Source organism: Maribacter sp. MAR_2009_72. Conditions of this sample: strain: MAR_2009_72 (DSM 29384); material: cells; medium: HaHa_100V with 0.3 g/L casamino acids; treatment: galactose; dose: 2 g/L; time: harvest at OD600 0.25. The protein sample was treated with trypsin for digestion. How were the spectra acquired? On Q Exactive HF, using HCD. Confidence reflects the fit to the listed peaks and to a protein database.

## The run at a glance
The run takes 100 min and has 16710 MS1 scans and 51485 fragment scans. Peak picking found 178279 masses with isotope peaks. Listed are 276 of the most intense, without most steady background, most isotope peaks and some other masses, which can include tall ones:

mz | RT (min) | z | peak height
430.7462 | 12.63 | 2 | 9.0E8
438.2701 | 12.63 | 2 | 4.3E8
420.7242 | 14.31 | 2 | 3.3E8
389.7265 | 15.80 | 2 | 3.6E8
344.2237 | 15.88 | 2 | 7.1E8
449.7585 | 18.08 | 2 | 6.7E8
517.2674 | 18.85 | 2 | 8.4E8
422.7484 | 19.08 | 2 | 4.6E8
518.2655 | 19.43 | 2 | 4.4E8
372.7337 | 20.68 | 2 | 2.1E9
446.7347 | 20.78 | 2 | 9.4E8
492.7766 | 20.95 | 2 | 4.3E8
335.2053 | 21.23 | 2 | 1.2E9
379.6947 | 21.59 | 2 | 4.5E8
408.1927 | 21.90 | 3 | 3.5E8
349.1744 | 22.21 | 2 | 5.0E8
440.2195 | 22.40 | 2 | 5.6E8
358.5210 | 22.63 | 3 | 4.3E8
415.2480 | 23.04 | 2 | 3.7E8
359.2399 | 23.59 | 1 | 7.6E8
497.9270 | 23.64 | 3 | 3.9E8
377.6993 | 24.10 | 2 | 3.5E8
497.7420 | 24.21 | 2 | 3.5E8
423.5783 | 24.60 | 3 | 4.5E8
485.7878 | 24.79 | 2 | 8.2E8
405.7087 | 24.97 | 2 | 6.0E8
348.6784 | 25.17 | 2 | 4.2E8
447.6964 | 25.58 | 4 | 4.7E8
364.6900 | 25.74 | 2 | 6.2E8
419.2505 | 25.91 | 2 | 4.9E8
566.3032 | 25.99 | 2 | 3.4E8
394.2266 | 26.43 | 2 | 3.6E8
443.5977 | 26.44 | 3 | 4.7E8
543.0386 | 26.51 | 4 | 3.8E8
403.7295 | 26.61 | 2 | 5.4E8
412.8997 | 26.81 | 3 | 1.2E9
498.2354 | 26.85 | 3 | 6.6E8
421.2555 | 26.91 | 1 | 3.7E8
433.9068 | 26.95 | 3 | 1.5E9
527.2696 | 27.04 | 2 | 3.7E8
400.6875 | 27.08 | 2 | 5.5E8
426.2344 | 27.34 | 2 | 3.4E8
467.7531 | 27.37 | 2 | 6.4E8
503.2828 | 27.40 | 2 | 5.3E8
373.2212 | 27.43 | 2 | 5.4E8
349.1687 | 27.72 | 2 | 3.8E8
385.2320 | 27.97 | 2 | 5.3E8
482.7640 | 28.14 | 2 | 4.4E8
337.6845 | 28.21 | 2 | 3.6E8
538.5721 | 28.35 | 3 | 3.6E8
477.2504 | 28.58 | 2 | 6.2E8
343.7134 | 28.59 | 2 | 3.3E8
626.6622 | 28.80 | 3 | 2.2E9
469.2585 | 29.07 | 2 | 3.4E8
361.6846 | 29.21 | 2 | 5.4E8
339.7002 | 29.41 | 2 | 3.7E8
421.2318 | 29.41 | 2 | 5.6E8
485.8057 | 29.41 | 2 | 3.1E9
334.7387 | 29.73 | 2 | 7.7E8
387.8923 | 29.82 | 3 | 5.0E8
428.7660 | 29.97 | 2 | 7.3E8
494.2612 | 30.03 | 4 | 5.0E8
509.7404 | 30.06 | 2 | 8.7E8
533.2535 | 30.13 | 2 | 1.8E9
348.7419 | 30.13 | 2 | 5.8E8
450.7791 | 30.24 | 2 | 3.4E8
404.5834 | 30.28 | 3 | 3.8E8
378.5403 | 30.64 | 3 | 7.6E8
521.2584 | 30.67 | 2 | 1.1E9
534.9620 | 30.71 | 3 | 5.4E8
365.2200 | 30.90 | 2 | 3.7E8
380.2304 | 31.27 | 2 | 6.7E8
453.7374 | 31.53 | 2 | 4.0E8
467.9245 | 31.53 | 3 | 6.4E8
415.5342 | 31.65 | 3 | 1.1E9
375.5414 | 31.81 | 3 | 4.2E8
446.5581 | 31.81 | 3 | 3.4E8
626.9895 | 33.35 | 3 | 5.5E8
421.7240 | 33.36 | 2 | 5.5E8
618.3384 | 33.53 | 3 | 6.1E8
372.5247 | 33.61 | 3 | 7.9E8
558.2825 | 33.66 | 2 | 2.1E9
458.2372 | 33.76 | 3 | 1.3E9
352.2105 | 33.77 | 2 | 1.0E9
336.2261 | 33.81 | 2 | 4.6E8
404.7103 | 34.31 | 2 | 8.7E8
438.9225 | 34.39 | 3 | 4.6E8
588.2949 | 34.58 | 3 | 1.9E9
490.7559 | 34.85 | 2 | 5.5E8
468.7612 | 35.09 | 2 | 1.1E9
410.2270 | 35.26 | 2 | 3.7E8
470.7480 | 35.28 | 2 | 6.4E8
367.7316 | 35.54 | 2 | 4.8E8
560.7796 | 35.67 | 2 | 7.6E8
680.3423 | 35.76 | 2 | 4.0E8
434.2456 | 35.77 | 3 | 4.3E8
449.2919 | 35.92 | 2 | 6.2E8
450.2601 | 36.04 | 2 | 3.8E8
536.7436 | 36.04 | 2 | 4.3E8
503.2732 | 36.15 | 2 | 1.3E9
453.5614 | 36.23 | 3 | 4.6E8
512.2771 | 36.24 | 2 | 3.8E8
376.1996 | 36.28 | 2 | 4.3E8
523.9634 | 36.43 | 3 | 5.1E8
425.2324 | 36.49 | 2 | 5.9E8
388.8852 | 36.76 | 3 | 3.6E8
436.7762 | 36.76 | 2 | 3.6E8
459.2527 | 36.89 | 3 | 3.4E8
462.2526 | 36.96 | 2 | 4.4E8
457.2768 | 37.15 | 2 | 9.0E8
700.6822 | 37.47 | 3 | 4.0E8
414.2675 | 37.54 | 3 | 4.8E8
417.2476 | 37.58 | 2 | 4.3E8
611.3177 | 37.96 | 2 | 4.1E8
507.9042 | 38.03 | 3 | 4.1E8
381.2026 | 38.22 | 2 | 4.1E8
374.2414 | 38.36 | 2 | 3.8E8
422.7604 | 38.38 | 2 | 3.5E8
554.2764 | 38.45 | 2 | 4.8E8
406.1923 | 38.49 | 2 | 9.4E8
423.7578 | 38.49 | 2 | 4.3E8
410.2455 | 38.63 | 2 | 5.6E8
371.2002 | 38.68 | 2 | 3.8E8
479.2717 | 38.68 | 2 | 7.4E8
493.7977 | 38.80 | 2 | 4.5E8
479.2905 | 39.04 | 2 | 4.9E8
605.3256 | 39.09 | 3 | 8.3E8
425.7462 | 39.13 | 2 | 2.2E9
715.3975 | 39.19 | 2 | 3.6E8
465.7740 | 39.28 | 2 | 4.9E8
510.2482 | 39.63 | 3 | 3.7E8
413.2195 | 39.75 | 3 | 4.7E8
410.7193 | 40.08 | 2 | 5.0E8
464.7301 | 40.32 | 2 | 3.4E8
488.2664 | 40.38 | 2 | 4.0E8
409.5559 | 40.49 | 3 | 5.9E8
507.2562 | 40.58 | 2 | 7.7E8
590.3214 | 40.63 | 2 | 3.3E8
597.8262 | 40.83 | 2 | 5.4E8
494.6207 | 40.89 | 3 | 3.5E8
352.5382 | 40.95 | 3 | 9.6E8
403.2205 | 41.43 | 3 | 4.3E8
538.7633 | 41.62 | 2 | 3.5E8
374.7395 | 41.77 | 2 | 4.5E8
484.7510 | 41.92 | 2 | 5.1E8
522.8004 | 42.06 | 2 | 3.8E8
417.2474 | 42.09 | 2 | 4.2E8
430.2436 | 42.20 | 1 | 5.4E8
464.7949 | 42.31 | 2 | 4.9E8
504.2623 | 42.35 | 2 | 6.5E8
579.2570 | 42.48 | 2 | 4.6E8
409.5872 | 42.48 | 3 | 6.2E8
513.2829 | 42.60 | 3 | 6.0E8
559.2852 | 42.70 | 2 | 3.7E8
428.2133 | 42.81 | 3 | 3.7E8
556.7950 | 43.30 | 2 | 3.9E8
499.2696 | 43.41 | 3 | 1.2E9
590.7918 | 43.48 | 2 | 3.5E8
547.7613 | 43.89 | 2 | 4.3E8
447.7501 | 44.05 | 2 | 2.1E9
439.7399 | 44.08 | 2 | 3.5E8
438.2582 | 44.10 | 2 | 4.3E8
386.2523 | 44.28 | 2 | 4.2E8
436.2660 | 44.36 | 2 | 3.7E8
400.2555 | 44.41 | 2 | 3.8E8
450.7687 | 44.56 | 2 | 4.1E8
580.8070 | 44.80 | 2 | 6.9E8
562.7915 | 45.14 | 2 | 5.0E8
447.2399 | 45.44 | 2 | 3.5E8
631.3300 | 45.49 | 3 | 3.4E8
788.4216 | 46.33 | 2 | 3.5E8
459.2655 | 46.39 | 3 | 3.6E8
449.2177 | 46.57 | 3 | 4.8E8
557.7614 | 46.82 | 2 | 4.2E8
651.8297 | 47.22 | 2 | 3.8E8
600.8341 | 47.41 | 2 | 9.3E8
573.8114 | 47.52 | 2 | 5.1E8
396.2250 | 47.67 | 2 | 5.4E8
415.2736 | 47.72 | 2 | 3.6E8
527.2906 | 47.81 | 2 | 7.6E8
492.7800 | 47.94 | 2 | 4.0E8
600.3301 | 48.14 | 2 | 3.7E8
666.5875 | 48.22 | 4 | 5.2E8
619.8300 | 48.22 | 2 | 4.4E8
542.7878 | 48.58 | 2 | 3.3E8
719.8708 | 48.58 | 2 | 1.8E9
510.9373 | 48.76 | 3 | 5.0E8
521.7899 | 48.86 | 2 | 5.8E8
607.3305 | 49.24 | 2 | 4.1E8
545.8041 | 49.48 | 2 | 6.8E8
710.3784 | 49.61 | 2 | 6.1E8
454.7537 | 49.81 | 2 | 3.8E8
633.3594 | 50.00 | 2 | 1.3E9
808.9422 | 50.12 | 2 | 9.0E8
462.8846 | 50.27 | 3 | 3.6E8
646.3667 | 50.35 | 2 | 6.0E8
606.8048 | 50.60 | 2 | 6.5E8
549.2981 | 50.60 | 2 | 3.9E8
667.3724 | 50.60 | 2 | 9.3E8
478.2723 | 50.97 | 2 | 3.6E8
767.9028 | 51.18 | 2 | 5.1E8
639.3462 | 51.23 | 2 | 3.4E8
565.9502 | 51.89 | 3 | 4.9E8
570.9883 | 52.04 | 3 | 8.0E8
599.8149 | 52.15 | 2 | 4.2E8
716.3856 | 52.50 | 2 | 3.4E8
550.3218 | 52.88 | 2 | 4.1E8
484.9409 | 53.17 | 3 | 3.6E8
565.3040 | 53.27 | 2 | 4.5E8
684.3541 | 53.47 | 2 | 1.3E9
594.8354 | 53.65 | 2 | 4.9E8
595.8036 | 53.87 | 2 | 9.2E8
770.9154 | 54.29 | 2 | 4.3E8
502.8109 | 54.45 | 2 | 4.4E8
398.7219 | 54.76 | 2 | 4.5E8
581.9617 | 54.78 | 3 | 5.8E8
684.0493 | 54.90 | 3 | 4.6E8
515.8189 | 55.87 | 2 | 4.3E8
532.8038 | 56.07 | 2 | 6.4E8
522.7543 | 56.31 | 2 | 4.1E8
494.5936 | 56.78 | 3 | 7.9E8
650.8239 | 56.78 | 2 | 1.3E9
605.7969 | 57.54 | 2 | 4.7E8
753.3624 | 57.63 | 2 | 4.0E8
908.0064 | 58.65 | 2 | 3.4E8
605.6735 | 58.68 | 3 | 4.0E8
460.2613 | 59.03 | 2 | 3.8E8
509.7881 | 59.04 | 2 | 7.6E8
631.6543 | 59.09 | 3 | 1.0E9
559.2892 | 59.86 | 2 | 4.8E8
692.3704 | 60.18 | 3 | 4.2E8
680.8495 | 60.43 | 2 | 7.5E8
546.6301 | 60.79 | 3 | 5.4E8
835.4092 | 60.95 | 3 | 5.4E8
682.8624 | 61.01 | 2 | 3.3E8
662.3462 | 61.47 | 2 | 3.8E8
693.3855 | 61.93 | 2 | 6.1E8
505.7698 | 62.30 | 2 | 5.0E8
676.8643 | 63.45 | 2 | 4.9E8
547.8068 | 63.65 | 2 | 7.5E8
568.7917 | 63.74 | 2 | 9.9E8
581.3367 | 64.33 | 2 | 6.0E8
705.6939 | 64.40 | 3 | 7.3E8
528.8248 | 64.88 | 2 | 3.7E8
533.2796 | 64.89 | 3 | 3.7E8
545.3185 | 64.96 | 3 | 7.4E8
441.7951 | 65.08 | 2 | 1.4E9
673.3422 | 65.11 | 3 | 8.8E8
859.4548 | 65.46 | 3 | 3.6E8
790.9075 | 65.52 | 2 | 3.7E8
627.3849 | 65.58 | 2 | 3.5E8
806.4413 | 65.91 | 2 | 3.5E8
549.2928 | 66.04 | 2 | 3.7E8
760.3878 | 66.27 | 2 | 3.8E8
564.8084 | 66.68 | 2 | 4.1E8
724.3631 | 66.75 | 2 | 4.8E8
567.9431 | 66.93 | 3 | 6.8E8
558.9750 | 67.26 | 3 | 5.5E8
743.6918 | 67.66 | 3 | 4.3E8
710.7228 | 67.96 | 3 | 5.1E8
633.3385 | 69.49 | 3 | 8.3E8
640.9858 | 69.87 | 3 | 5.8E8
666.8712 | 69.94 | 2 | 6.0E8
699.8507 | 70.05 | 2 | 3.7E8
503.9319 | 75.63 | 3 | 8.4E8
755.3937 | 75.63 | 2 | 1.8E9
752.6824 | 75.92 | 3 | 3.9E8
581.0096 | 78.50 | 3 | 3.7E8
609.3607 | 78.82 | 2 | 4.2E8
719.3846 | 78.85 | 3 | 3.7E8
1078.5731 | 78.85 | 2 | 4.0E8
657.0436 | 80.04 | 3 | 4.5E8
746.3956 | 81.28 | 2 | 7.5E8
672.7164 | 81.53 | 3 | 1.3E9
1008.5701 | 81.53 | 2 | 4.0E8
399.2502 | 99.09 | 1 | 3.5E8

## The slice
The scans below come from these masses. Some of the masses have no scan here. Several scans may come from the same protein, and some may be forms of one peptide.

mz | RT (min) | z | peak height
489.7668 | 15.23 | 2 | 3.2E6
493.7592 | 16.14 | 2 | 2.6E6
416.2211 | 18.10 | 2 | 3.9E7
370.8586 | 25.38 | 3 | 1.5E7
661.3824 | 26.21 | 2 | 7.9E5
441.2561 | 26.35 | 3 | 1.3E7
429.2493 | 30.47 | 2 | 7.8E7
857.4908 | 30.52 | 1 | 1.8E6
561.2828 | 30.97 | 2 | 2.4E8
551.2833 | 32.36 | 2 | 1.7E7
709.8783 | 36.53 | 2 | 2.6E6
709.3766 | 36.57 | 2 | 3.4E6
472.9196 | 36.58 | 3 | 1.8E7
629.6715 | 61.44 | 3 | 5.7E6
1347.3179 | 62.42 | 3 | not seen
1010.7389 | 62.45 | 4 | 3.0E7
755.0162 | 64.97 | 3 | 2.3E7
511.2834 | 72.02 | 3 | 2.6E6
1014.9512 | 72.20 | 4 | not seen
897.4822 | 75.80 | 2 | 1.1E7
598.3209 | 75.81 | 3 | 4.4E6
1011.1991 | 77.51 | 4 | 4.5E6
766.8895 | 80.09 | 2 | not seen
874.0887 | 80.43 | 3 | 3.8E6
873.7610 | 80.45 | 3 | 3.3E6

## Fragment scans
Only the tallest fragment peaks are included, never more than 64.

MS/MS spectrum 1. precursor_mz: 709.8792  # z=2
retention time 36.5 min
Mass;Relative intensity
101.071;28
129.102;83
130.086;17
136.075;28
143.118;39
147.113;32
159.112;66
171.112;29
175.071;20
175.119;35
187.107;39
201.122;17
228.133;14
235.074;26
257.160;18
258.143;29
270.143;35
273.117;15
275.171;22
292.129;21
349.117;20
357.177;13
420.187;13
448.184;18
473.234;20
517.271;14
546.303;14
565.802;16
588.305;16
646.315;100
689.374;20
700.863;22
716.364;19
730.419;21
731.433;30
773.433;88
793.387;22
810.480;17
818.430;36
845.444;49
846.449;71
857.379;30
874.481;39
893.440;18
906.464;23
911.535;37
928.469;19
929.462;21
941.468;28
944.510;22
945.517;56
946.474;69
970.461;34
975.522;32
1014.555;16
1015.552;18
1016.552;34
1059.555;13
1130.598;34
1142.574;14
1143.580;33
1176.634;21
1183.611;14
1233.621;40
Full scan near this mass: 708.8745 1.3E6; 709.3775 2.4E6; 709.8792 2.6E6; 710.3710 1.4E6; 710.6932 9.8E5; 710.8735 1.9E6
Labelled peaks:
mz,ion
147.113,y1 +K
275.171,y2 +Q
546.303,y4 +RD
730.419,y6 +AL
845.444,y7 +D
944.510,y8 +V
1015.552,y9 +A
175.071,b2 +SS
473.234,b5 +LNA
1142.574,b11
129.102,y1-H2O
130.086,y1-NH3
257.160,y2-H2O
258.143,y2-NH3
270.143,b3-H2O
101.071,Imm-Q
846.449,y7 13C
945.517,y8 13C
1016.552,y9 13C
1143.580,b11 13C
First choice: SSLNAVDALRDQK with an M+2 precursor (99%)

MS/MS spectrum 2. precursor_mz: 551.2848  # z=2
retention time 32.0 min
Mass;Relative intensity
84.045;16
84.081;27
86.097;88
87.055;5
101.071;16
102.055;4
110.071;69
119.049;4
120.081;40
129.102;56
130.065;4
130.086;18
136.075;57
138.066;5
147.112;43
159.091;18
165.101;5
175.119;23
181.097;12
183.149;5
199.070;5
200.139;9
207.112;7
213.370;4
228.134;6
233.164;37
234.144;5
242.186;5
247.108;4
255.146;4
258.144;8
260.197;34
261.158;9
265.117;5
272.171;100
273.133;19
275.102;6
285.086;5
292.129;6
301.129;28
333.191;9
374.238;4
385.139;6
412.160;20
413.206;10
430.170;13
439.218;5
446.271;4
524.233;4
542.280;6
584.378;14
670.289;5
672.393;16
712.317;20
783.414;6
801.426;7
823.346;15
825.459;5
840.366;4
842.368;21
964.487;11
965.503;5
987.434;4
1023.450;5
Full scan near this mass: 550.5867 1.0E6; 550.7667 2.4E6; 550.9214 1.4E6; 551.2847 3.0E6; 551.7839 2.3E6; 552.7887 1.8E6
Labelled peaks:
mz,ion
147.112,y1 +K
260.197,y2 +I
672.393,y6
801.426,y7 +E
964.487,y8 +Y
301.129,b2 +HY
430.170,b3 +E
842.368,b7
129.102,y1-H2O
130.086,y1-NH3
242.186,y2-H2O
783.414,y7-H2O
412.160,b3-H2O
273.133,a2
542.280,precursor-H2O^2
84.045,Imm-E-H2O
84.081,Imm-K-NH3
86.097,Imm-L/I
102.055,Imm-E
110.071,Imm-H
136.075,Imm-Y
First choice: HYEPSLDIK (99%)
Further peaks fit a co-eluting peptide: IFQGTDYEK (2+, m/z 550.77): b2 261.158, y3 439.218, y6 712.317, y7 840.366, y8 987.434

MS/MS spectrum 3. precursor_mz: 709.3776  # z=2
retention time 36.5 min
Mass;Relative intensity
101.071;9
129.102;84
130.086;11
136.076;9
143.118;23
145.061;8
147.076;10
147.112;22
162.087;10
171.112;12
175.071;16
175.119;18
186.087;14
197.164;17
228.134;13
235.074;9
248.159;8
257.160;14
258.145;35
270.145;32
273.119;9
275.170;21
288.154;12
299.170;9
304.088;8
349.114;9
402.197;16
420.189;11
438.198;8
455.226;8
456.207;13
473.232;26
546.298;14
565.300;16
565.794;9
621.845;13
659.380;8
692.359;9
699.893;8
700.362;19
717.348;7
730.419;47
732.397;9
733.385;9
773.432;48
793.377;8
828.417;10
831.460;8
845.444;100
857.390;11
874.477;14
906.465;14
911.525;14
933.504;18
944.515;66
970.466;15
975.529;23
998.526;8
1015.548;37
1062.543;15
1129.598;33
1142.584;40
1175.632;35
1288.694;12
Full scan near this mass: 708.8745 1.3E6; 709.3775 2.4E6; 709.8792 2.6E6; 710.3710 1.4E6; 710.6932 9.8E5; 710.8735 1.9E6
Labelled peaks:
mz,ion
147.112,y1 +K
275.170,y2 +Q
546.298,y4 +RD
659.380,y5 +L
730.419,y6 +A
845.444,y7 +D
944.515,y8 +V
1015.548,y9 +A
1129.598,y10 +N
565.300,y10^2
621.845,y11^2 +L
175.071,b2 +SS
288.154,b3 +L
402.197,b4 +N
473.232,b5 +A
1142.584,b11
129.102,y1-H2O
130.086,y1-NH3
257.160,y2-H2O
258.145,y2-NH3
828.417,y7-NH3
998.526,y9-NH3
270.145,b3-H2O
455.226,b5-H2O
456.207,b5-NH3
147.076,a2
700.362,precursor-NH3^2
143.118,AV-CO internal
171.112,AV internal
186.087,NA internal
228.134,LN internal
299.170,LNA internal
101.071,Imm-Q
First choice: SSLNAVDALRDQK with an M+1 precursor (99%)

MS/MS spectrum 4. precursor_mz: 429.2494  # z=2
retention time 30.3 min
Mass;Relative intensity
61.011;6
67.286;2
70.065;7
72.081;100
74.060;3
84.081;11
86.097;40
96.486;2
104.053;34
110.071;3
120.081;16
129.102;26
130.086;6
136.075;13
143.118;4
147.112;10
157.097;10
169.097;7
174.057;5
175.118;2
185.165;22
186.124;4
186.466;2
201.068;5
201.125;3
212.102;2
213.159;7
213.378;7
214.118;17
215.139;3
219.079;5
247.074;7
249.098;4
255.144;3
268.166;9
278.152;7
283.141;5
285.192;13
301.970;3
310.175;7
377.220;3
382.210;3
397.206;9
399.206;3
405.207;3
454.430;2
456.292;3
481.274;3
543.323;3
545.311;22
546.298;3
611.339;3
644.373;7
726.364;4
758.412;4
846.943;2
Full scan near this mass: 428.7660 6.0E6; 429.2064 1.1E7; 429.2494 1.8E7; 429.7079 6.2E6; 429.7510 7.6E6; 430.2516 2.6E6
Labelled peaks:
mz,ion
147.112,y1 +K
278.152,y2 +M
377.220,y3 +V
545.311,y5 +PA
644.373,y6 +V
157.097,b2 +VG
214.118,b3 +G
481.274,b6 +VPA
130.086,y1-NH3
129.102,a2
186.124,a3
169.097,PA internal
268.166,VPA internal
399.206,PAVM internal
70.065,Imm-P
72.081,Imm-V
84.081,Imm-K-NH3
104.053,Imm-M
First choice: VGGVPAVMK (99%)

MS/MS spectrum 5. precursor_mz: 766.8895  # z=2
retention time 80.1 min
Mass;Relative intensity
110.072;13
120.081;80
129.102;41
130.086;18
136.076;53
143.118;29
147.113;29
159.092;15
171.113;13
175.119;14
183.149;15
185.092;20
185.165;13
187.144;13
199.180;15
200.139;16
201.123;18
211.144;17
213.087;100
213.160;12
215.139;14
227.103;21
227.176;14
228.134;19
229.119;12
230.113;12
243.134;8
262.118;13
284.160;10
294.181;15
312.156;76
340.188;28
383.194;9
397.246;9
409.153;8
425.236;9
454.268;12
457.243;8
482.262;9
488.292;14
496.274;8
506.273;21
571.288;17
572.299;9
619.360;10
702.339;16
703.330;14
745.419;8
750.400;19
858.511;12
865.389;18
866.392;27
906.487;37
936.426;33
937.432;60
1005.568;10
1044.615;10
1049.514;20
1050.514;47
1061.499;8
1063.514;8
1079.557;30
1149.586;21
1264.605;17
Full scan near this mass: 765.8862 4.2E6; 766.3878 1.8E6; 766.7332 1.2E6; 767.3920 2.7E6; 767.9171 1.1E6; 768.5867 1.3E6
Labelled peaks:
mz,ion
147.113,y1 +K
294.181,y2 +F
457.243,y3 +Y
571.288,y4 +N
702.339,y5 +M
865.389,y6 +Y
936.426,y7 +A
1049.514,y8 +I
171.113,b2 +GL
383.194,b4 +PD
482.262,b5 +V
129.102,y1-H2O
130.086,y1-NH3
143.118,a2
454.268,a5
312.156,PDV internal
409.153,YMN internal
425.236,LPDV internal
496.274,PDVIA internal
120.081,Imm-F
136.076,Imm-Y
866.392,y6 13C
937.432,y7 13C
1050.514,y8 13C
First choice: GLPDVIAYMNYFK with an M+2 precursor (99%)

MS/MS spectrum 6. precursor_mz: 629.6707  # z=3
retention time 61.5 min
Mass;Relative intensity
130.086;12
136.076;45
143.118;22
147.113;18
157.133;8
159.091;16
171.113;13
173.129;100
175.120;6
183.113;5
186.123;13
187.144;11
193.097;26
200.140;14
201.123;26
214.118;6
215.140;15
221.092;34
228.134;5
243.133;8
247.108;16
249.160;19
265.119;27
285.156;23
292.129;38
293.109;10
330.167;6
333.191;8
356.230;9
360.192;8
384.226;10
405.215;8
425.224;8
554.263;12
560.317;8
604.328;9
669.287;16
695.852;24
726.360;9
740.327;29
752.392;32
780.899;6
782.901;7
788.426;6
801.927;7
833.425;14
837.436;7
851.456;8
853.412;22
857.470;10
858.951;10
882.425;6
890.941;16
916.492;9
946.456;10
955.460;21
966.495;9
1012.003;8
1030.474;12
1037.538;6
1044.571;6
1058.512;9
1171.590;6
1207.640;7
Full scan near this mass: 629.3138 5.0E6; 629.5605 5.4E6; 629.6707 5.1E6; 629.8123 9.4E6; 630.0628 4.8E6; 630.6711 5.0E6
Labelled peaks:
mz,ion
147.113,y1 +K
333.191,y2 +W
695.852,y12^2
752.392,y13^2 +I
801.927,y14^2 +V
858.951,y15^2 +N
171.113,b2 +GL
285.156,b3 +N
384.226,b4 +V
130.086,y1-NH3
143.118,a2
356.230,a4
159.091,Imm-W
First choice: GLNVIGVSLDRTEEAWK (90%)

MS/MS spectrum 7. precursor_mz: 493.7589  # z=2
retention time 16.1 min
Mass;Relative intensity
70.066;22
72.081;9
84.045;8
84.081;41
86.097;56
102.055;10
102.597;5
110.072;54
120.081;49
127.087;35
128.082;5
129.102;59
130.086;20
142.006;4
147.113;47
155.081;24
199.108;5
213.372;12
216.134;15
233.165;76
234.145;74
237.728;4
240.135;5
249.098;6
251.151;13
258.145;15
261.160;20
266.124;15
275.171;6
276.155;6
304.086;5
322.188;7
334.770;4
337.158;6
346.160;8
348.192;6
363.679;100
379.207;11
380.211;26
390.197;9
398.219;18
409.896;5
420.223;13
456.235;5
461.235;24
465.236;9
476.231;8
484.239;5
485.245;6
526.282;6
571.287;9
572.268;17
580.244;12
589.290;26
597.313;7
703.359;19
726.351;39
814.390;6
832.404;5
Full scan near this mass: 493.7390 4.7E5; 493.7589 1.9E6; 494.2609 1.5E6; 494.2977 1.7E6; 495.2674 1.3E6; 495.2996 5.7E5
Labelled peaks:
mz,ion
147.113,y1 +K
276.155,y2 +E
390.197,y3 +N
461.235,y4 +A
589.290,y5 +Q
726.351,y6 +H
363.679,y6^2
420.223,y7^2 +I
261.160,b2 +FI
398.219,b3 +H
526.282,b4 +Q
597.313,b5 +A
129.102,y1-H2O
130.086,y1-NH3
258.145,y2-H2O
571.287,y5-H2O
572.268,y5-NH3
380.211,b3-H2O
233.165,a2
485.245,precursor-NH3^2
251.151,IH internal
266.124,HQ internal
337.158,HQA internal
379.207,IHQ internal
84.045,Imm-E-H2O
84.081,Imm-K-NH3
86.097,Imm-L/I
102.055,Imm-E
110.072,Imm-H
120.081,Imm-F
First choice: FIHQANEK (99%)

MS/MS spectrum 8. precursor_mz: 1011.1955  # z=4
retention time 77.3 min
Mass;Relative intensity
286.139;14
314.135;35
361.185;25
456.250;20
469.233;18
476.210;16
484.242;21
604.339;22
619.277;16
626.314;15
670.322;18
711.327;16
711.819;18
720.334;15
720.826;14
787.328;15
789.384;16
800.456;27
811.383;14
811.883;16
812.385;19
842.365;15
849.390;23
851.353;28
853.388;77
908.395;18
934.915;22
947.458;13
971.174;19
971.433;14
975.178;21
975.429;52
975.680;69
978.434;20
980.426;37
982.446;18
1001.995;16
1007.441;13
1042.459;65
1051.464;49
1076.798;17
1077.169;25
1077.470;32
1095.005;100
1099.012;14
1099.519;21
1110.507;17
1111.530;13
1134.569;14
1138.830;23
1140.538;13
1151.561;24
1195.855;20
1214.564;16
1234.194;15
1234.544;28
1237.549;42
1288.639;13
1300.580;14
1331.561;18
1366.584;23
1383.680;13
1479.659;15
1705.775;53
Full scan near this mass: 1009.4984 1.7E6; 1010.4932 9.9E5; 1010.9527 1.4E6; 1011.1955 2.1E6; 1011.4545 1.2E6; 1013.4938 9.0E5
Labelled peaks:
mz,ion
361.185,y3 +EGR
476.210,y4 +D
849.390,y7 +NMK
980.426,y8 +M
1051.464,y9 +A
1237.549,y10 +W
619.277,y10^2
1366.584,y11 +E
1479.659,y12 +L
1705.775,y14 +PE
853.388,y14^2
934.915,y15^2 +Y
978.434,y16^2 +S
1042.459,y18^2 +GA
1099.012,y19^2 +I
1076.798,y28^3
1138.830,y29^3 +W
975.178,y34^4
626.314,b7
812.385,b8 +W
1007.441,b19^2
1077.470,b21-H2O^2
286.139,DGL internal
314.135,PTD internal
484.242,PTDGL internal
670.322,PTDGLW internal
975.429,y34^4 13C
975.680,y34^4 13C2
1099.519,y19^2 13C
First choice: AAPTDGLWGDN[+0.9840]RTDEDQIGASYPELEWAMNMKDEGR with an M+2 precursor (70%); AAPTDGLWGDNRTDEDQ[+0.9840]IGASYPELEWAMNMKDEGR with an M+2 precursor (15%)

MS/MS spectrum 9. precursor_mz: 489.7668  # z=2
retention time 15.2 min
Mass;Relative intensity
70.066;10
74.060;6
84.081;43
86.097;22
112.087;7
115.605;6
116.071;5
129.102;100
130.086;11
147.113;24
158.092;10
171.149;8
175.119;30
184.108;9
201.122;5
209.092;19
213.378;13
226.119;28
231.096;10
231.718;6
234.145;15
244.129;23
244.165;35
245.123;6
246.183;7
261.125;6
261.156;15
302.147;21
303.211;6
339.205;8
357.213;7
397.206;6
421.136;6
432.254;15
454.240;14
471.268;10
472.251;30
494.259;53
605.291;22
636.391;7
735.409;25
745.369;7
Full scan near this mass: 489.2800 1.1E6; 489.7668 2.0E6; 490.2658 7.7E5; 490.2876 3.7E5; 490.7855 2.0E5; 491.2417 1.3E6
Labelled peaks:
mz,ion
147.113,y1 +K
234.145,y2 +S
397.206,y3 +Y
494.259,y4 +P
735.409,y6 +IQ
432.254,y7^2 +K
244.129,b2 +DK
357.213,b3 +I
129.102,y1-H2O
130.086,y1-NH3
605.291,y5-NH3
226.119,b2-H2O
339.205,b3-H2O
70.066,Imm-P
84.081,Imm-K-NH3
86.097,Imm-L/I
First choice: DKIQPYSK (98%)

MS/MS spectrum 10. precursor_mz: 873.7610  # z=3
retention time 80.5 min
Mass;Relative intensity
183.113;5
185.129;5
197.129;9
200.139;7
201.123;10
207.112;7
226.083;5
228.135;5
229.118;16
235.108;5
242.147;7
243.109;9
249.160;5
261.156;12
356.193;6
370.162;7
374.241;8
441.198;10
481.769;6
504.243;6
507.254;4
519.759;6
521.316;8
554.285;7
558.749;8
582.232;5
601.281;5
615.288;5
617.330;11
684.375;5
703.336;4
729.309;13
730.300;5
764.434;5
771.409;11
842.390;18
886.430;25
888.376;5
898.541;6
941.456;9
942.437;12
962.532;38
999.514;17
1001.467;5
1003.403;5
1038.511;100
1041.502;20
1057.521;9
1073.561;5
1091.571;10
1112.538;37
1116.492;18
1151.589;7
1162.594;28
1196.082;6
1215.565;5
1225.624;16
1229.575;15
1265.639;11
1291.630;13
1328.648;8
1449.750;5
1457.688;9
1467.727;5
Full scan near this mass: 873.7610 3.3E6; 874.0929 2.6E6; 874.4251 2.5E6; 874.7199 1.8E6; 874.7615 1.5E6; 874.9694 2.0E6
Labelled peaks:
mz,ion
261.156,y2 +NK
374.241,y3 +L
521.316,y4 +F
684.375,y5 +Y
771.409,y6 +S
886.430,y7 +D
999.514,y8 +I
1162.594,y9 +Y
1291.630,y10 +E
1196.082,y20^2
229.118,b2 +ID
1001.467,b9
1116.492,b10 +D
558.749,b10^2
1229.575,b11 +L
615.288,b11^2
1328.648,b12 +V
1457.688,b13 +E
201.123,a2
First choice: IDASNQDRTDLVEYIDSYFLNK (99%)

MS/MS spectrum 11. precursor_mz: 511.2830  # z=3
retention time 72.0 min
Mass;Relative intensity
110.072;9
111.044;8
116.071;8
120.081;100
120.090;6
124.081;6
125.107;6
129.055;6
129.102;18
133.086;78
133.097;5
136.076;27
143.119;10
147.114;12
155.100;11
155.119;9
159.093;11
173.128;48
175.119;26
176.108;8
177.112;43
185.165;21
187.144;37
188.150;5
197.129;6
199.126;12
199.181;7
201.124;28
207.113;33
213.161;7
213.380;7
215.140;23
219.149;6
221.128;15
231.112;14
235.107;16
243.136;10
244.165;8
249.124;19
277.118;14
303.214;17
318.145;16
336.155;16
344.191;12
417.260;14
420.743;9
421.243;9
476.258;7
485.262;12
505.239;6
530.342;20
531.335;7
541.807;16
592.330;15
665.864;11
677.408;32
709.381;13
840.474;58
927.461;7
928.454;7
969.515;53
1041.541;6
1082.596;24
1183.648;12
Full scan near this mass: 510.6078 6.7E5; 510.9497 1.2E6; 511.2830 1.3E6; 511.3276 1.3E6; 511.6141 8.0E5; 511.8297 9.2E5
Labelled peaks: no assignments
First choice: unknown
Part of the spectrum fits: LSFTLEYFLNKR (3+, m/z 510.95): y1 175.119, b2 201.124, y2 303.214, y3 417.260, y4 530.342, y5 677.408, y6 840.474, y7 969.515, y8 1082.596, y9 1183.648

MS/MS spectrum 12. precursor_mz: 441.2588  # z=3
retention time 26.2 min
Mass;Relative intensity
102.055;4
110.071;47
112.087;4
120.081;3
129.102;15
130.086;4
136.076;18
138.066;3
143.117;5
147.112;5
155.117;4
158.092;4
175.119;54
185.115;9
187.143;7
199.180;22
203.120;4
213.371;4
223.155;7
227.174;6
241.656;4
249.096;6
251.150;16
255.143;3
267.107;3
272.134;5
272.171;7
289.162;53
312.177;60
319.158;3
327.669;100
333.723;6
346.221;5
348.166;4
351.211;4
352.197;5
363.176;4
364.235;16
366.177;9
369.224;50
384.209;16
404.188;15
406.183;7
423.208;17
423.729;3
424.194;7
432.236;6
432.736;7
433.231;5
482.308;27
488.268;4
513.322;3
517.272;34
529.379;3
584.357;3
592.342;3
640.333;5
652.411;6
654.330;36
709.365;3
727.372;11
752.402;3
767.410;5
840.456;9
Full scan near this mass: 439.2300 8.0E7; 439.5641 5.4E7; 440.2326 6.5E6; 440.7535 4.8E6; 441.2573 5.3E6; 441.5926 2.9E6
Labelled peaks:
mz,ion
175.119,y1 +R
272.171,y2 +P
369.224,y3 +P
185.115,y3^2
482.308,y4 +L
241.656,y4^2
652.411,y6 +GI
727.372,b8
840.456,b9 +I
158.092,y1-NH3
255.143,y2-NH3
351.211,y3-H2O
352.197,y3-NH3
709.365,b8-H2O
102.055,Imm-E
112.087,Imm-R-NH3
First choice: AKEQAAAGILPPR (99%)

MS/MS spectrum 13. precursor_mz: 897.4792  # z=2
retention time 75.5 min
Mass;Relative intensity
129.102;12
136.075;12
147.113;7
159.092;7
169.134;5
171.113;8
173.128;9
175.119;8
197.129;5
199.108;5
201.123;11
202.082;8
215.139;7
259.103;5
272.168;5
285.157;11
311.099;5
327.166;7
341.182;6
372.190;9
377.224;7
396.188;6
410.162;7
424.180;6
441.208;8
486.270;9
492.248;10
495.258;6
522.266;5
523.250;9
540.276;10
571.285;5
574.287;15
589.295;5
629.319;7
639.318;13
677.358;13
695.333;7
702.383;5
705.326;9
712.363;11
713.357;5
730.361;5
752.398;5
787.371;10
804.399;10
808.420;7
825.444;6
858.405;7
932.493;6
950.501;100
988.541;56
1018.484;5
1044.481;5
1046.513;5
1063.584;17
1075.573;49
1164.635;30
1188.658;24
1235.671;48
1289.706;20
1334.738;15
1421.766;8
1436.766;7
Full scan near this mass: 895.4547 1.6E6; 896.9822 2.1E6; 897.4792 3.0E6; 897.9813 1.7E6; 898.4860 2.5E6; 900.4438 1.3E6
Labelled peaks:
mz,ion
147.113,y1 +K
377.224,y3 +MV
492.248,y4 +D
639.318,y5 +F
752.398,y6 +L
950.501,y8 +PT
1063.584,y9 +I
1164.635,y10 +T
1235.671,y11 +A
1334.738,y12 +V
1421.766,y13 +S
171.113,b2 +LG
285.157,b3 +N
372.190,b4 +S
629.319,b7 +SVA
129.102,y1-H2O
932.493,y8-H2O
702.383,y13-H2O^2
441.208,b5-H2O
540.276,b6-H2O
712.363,b8-H2O
713.357,b8-NH3
825.444,b9-H2O
197.129,TI-H2O internal
199.108,PT internal
202.082,NS internal
215.139,TI internal
259.103,GNS internal
574.287,PTLFD internal
705.326,PTLFDM internal
First choice: LGNSSVATIPTLFDMVK with an M+1 precursor (99%)

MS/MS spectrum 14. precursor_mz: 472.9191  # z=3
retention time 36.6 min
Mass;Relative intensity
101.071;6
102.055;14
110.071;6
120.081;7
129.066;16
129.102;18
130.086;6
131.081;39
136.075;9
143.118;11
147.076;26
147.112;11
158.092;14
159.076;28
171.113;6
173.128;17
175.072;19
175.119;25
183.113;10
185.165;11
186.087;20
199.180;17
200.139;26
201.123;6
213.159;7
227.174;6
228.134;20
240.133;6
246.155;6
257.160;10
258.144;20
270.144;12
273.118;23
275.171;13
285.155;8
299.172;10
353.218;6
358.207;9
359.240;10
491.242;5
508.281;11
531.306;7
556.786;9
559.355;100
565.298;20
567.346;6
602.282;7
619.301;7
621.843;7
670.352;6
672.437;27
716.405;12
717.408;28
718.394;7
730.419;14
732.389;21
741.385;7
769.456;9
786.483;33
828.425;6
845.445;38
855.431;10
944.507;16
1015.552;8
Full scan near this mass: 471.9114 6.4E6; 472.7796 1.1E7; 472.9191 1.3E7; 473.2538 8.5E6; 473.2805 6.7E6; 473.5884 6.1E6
Labelled peaks:
mz,ion
147.112,y1 +K
275.171,y2 +Q
730.419,y6
845.445,y7 +D
944.507,y8 +V
1015.552,y9 +A
508.281,y9^2
565.298,y10^2 +N
621.843,y11^2 +L
175.072,b2 +SS
129.102,y1-H2O
130.086,y1-NH3
257.160,y2-H2O
258.144,y2-NH3
828.425,y7-NH3
556.786,y10-NH3^2
270.144,b3-H2O
147.076,a2
285.155,NAV internal
299.172,LNA internal
101.071,Imm-Q
First choice: SSLNAVDALRDQK (99%)
Further peaks fit a co-eluting peptide: SANISLIAR (2+, m/z 472.78): b2 159.076, y1 175.119, y2 246.155, b3 273.118, y3 359.240, y5 559.355, y6 672.437, y7 786.483

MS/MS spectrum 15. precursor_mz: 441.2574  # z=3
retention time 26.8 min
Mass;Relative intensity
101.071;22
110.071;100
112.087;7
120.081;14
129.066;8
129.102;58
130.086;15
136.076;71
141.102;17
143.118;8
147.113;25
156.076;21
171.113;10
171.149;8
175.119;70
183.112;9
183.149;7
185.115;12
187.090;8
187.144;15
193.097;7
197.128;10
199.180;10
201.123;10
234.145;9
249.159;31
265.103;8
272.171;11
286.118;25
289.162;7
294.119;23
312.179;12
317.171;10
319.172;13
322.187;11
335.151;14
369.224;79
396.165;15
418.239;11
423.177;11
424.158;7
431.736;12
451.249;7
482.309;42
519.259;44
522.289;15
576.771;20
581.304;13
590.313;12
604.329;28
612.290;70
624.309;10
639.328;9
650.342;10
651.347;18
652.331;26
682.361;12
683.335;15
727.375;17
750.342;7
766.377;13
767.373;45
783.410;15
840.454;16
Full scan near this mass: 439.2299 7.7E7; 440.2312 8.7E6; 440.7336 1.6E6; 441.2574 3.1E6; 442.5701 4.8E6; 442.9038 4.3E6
Same precursor as scan 12. The peaks in common include that scan's b8, b9, y1, y2, y3, y3^2 and y4.
Labelled peaks:
mz,ion
175.119,y1 +R
272.171,y2 +P
369.224,y3 +P
185.115,y3^2
482.309,y4 +L
727.375,b8
840.454,b9 +I
183.112,b2-NH3
581.304,b6-H2O
101.071,Imm-Q
112.087,Imm-R-NH3
First choice: AKEQAAAGILPPR (90%)

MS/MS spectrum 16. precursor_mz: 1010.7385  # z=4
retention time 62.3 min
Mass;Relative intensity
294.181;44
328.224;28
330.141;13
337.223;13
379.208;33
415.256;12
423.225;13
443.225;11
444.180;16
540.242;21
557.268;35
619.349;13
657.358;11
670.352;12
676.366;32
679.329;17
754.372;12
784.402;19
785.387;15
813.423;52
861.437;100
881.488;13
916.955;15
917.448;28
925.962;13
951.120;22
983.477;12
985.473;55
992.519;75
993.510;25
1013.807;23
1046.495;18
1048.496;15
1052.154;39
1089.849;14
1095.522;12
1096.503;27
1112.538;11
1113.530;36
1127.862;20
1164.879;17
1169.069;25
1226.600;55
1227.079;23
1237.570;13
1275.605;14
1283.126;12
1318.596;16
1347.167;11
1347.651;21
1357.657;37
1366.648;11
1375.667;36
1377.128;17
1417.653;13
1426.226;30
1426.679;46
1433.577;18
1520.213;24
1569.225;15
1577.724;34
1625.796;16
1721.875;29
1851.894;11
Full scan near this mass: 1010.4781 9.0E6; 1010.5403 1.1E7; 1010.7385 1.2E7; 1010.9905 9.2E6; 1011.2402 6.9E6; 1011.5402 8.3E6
Labelled peaks: no assignments
First choice: not identified

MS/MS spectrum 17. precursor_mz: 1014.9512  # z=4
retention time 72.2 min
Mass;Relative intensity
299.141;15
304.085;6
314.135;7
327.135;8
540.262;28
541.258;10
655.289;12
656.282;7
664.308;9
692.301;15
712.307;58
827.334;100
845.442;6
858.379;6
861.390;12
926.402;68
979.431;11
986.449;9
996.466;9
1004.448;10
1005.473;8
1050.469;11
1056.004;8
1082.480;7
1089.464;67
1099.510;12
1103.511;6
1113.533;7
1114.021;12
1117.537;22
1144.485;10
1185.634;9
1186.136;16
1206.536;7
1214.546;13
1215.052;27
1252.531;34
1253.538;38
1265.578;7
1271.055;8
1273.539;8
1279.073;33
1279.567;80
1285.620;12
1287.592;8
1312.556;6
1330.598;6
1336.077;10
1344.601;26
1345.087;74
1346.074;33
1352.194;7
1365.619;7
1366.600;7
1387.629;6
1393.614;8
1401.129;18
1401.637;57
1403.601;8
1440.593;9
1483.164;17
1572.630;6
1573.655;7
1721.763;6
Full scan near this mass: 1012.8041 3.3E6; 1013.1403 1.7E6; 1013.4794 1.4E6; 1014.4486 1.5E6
Labelled peaks:
mz,ion
1253.538,y10
1721.763,y14
861.390,y14^2
986.449,y16^2 +SY
1050.469,y18^2 +GA
1401.129,y24^2
1401.637,b26^2
First choice: AAPTDGLWGDNRTDEDQIGASYPELEWAM[+15.9949]NMKDEGR with an M+2 precursor (25%); AAPTDGLWGDNRTDEDQIGASYPELEWAMNM[+15.9949]KDEGR with an M+2 precursor (15%)

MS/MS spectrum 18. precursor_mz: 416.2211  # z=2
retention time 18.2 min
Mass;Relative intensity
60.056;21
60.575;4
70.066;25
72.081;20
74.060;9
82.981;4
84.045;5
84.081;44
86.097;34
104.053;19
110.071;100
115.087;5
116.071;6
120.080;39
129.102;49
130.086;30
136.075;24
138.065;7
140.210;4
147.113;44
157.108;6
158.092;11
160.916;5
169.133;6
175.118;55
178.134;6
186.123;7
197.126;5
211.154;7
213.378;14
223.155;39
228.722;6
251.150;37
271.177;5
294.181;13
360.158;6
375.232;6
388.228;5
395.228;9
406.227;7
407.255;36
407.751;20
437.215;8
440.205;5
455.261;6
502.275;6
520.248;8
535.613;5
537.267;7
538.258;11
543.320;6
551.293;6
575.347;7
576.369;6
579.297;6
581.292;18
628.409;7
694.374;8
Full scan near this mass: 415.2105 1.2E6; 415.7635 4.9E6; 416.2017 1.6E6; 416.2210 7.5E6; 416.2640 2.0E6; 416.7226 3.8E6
Labelled peaks:
mz,ion
147.113,y1 +K
294.181,y2 +F
395.228,y3 +T
581.292,y5 +GE
694.374,y6 +L
251.150,b2 +HL
437.215,b4 +GE
538.258,b5 +T
129.102,y1-H2O
130.086,y1-NH3
520.248,b5-H2O
223.155,a2
74.060,Imm-T
84.045,Imm-E-H2O
84.081,Imm-K-NH3
86.097,Imm-L/I
110.071,Imm-H
120.080,Imm-F
First choice: HLGETFK (99%)

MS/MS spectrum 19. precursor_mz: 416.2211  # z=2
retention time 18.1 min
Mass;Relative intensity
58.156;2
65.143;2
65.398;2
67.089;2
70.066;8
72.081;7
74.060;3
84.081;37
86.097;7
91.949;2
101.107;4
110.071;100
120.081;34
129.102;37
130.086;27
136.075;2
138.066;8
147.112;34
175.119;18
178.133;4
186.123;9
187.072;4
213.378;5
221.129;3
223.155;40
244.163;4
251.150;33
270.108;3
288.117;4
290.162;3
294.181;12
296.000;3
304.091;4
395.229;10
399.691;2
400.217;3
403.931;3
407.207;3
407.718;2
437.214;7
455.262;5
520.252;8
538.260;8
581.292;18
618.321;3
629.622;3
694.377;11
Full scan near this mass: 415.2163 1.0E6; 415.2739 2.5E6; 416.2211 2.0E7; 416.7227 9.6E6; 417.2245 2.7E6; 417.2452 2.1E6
The same precursor as scan 18 and at about the same time. Shared peaks include scan 18's b2, b4, b5, y1, y2, y3, y5 and y6.
Labelled peaks:
mz,ion
147.112,y1 +K
294.181,y2 +F
395.229,y3 +T
581.292,y5 +GE
694.377,y6 +L
251.150,b2 +HL
437.214,b4 +GE
538.260,b5 +T
129.102,y1-H2O
130.086,y1-NH3
290.162,b3-H2O
520.252,b5-H2O
223.155,a2
187.072,GE internal
270.108,GET-H2O internal
288.117,GET internal
74.060,Imm-T
84.081,Imm-K-NH3
86.097,Imm-L/I
101.107,Imm-K
110.071,Imm-H
120.081,Imm-F
First choice: HLGETFK (99%)

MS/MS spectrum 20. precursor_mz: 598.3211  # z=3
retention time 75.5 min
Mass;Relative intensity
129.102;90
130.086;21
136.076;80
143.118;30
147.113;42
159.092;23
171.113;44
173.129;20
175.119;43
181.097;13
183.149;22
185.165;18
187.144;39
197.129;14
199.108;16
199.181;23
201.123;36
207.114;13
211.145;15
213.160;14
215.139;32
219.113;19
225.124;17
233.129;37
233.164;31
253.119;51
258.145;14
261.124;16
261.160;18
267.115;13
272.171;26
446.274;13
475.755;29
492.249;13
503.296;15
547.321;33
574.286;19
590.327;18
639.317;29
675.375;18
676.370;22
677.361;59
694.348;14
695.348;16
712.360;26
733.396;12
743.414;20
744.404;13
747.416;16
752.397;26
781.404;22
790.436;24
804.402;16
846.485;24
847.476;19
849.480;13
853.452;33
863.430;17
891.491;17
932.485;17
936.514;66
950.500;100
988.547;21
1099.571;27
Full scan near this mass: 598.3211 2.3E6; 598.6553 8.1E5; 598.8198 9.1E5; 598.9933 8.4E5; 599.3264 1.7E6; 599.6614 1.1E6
Labelled peaks:
mz,ion
147.113,y1 +K
492.249,y4 +DMV
639.317,y5 +F
752.397,y6 +L
853.452,y7 +T
950.500,y8 +P
475.755,y8^2
171.113,b2 +LG
129.102,y1-H2O
130.086,y1-NH3
932.485,y8-H2O
712.360,b8-H2O
143.118,a2
258.145,SVA internal
574.286,PTLFD internal
First choice: LGNSSVATIPTLFDMVK (90%)

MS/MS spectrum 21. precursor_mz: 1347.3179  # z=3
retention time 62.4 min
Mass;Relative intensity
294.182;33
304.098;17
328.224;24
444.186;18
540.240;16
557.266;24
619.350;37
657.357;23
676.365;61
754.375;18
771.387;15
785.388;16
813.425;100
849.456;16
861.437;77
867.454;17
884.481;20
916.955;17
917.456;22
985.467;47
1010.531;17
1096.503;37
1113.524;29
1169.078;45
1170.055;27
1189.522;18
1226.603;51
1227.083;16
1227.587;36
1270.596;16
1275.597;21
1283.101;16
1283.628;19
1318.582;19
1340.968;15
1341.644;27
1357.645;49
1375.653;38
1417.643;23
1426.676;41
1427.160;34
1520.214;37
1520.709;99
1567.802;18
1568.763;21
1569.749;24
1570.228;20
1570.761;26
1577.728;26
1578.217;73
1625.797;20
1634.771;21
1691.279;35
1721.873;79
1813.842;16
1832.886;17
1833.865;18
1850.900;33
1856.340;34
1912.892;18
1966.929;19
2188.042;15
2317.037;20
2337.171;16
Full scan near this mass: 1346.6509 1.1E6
Labelled peaks: no assignments
First choice: no peptide assigned

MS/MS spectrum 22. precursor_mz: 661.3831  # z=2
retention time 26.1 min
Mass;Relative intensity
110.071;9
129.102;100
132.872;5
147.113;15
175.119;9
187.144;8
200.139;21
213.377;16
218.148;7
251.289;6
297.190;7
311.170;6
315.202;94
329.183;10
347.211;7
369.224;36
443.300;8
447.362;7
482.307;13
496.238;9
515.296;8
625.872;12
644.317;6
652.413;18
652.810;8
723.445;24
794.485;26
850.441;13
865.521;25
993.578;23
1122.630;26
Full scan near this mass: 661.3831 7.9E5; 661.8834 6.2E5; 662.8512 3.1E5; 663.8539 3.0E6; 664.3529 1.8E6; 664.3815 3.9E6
Same neutral mass as scan 15, in a different charge state. Shared peaks include that scan's y1, y3 and y4.
Labelled peaks:
mz,ion
175.119,y1 +R
369.224,y3 +PP
482.307,y4 +L
652.413,y6 +GI
723.445,y7 +A
794.485,y8 +A
865.521,y9 +A
993.578,y10 +Q
1122.630,y11 +E
200.139,b2 +AK
329.183,b3 +E
311.170,b3-H2O
First choice: AKEQAAAGILPPR (99%)

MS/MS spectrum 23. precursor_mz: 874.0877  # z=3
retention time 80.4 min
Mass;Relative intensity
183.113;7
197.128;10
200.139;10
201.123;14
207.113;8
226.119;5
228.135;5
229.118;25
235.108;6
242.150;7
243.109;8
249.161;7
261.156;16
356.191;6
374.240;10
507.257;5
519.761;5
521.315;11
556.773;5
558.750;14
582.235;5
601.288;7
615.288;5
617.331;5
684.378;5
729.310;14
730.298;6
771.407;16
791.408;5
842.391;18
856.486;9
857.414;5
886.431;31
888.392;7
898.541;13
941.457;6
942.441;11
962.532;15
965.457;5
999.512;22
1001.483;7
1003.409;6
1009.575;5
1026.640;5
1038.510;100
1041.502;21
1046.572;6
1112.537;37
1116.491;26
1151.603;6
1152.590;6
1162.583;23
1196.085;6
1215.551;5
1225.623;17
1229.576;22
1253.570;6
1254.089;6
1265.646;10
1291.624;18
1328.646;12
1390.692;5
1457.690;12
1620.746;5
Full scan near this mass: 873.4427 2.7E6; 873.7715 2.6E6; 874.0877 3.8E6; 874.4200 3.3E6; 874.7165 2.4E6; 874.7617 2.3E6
Labelled peaks:
mz,ion
261.156,y2 +NK
374.240,y3 +L
521.315,y4 +F
684.378,y5 +Y
771.407,y6 +S
886.431,y7 +D
999.512,y8 +I
1162.583,y9 +Y
1291.624,y10 +E
1390.692,y11 +V
1196.085,y20^2
229.118,b2 +ID
1116.491,b10
558.750,b10^2
1229.576,b11 +L
615.288,b11^2
1328.646,b12 +V
1457.690,b13 +E
1620.746,b14 +Y
201.123,a2
200.139,LN-CO internal
228.135,LN internal
243.109,NQ internal
First choice: IDASNQDRTDLVEYIDSYFLNK with an M+1 precursor (99%)

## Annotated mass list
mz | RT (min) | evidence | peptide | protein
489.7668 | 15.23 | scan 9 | DKIQPYSK | -
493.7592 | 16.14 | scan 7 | FIHQANEK | 3-oxoacyl-[acyl-carrier-protein] synthase-3 (A0ABY0URK7)
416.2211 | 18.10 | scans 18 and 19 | HLGETFK | -
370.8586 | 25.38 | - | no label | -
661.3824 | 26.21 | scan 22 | AKEQAAAGILPPR | -
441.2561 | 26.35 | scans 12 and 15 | AKEQAAAGILPPR | -
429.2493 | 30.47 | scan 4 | VGGVPAVMK | -
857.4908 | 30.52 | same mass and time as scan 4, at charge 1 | VGGVPAVMK | -
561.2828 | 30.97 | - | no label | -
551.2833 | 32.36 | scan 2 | HYEPSLDIK | -
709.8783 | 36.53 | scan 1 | SSLNAVDALRDQK with an M+2 precursor | -
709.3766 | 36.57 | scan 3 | SSLNAVDALRDQK with an M+1 precursor | -
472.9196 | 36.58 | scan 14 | SSLNAVDALRDQK | -
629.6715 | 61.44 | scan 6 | GLNVIGVSLDRTEEAWK | -
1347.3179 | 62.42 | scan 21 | no label | -
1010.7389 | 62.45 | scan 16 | no label | -
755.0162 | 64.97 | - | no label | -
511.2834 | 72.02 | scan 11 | no label | -
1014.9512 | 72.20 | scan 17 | AAPTDGLWGDNRTDEDQIGASYPELEWAM[+15.9949]NMKDEGR with an M+2 precursor (only a guess) | -
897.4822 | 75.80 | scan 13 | LGNSSVATIPTLFDMVK with an M+1 precursor | 3-oxoacyl-[acyl-carrier-protein] synthase-3 (A0ABY0URK7)
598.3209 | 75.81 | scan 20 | LGNSSVATIPTLFDMVK | 3-oxoacyl-[acyl-carrier-protein] synthase-3 (A0ABY0URK7)
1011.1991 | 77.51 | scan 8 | AAPTDGLWGDN[+0.9840]RTDEDQIGASYPELEWAMNMKDEGR with an M+2 precursor (uncertain) | -
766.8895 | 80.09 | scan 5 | GLPDVIAYMNYFK with an M+2 precursor | -
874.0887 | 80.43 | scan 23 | IDASNQDRTDLVEYIDSYFLNK with an M+1 precursor | -
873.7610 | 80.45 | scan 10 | IDASNQDRTDLVEYIDSYFLNK | -

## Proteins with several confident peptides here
- Scans 7, 13 and 20: 2 peptides of 3-oxoacyl-[acyl-carrier-protein] synthase-3 (SAMN05192545_2726, A0ABY0URK7, Maribacter dokdonensis). These scans cover residues 267-274 and 303-319 of its 352 residues.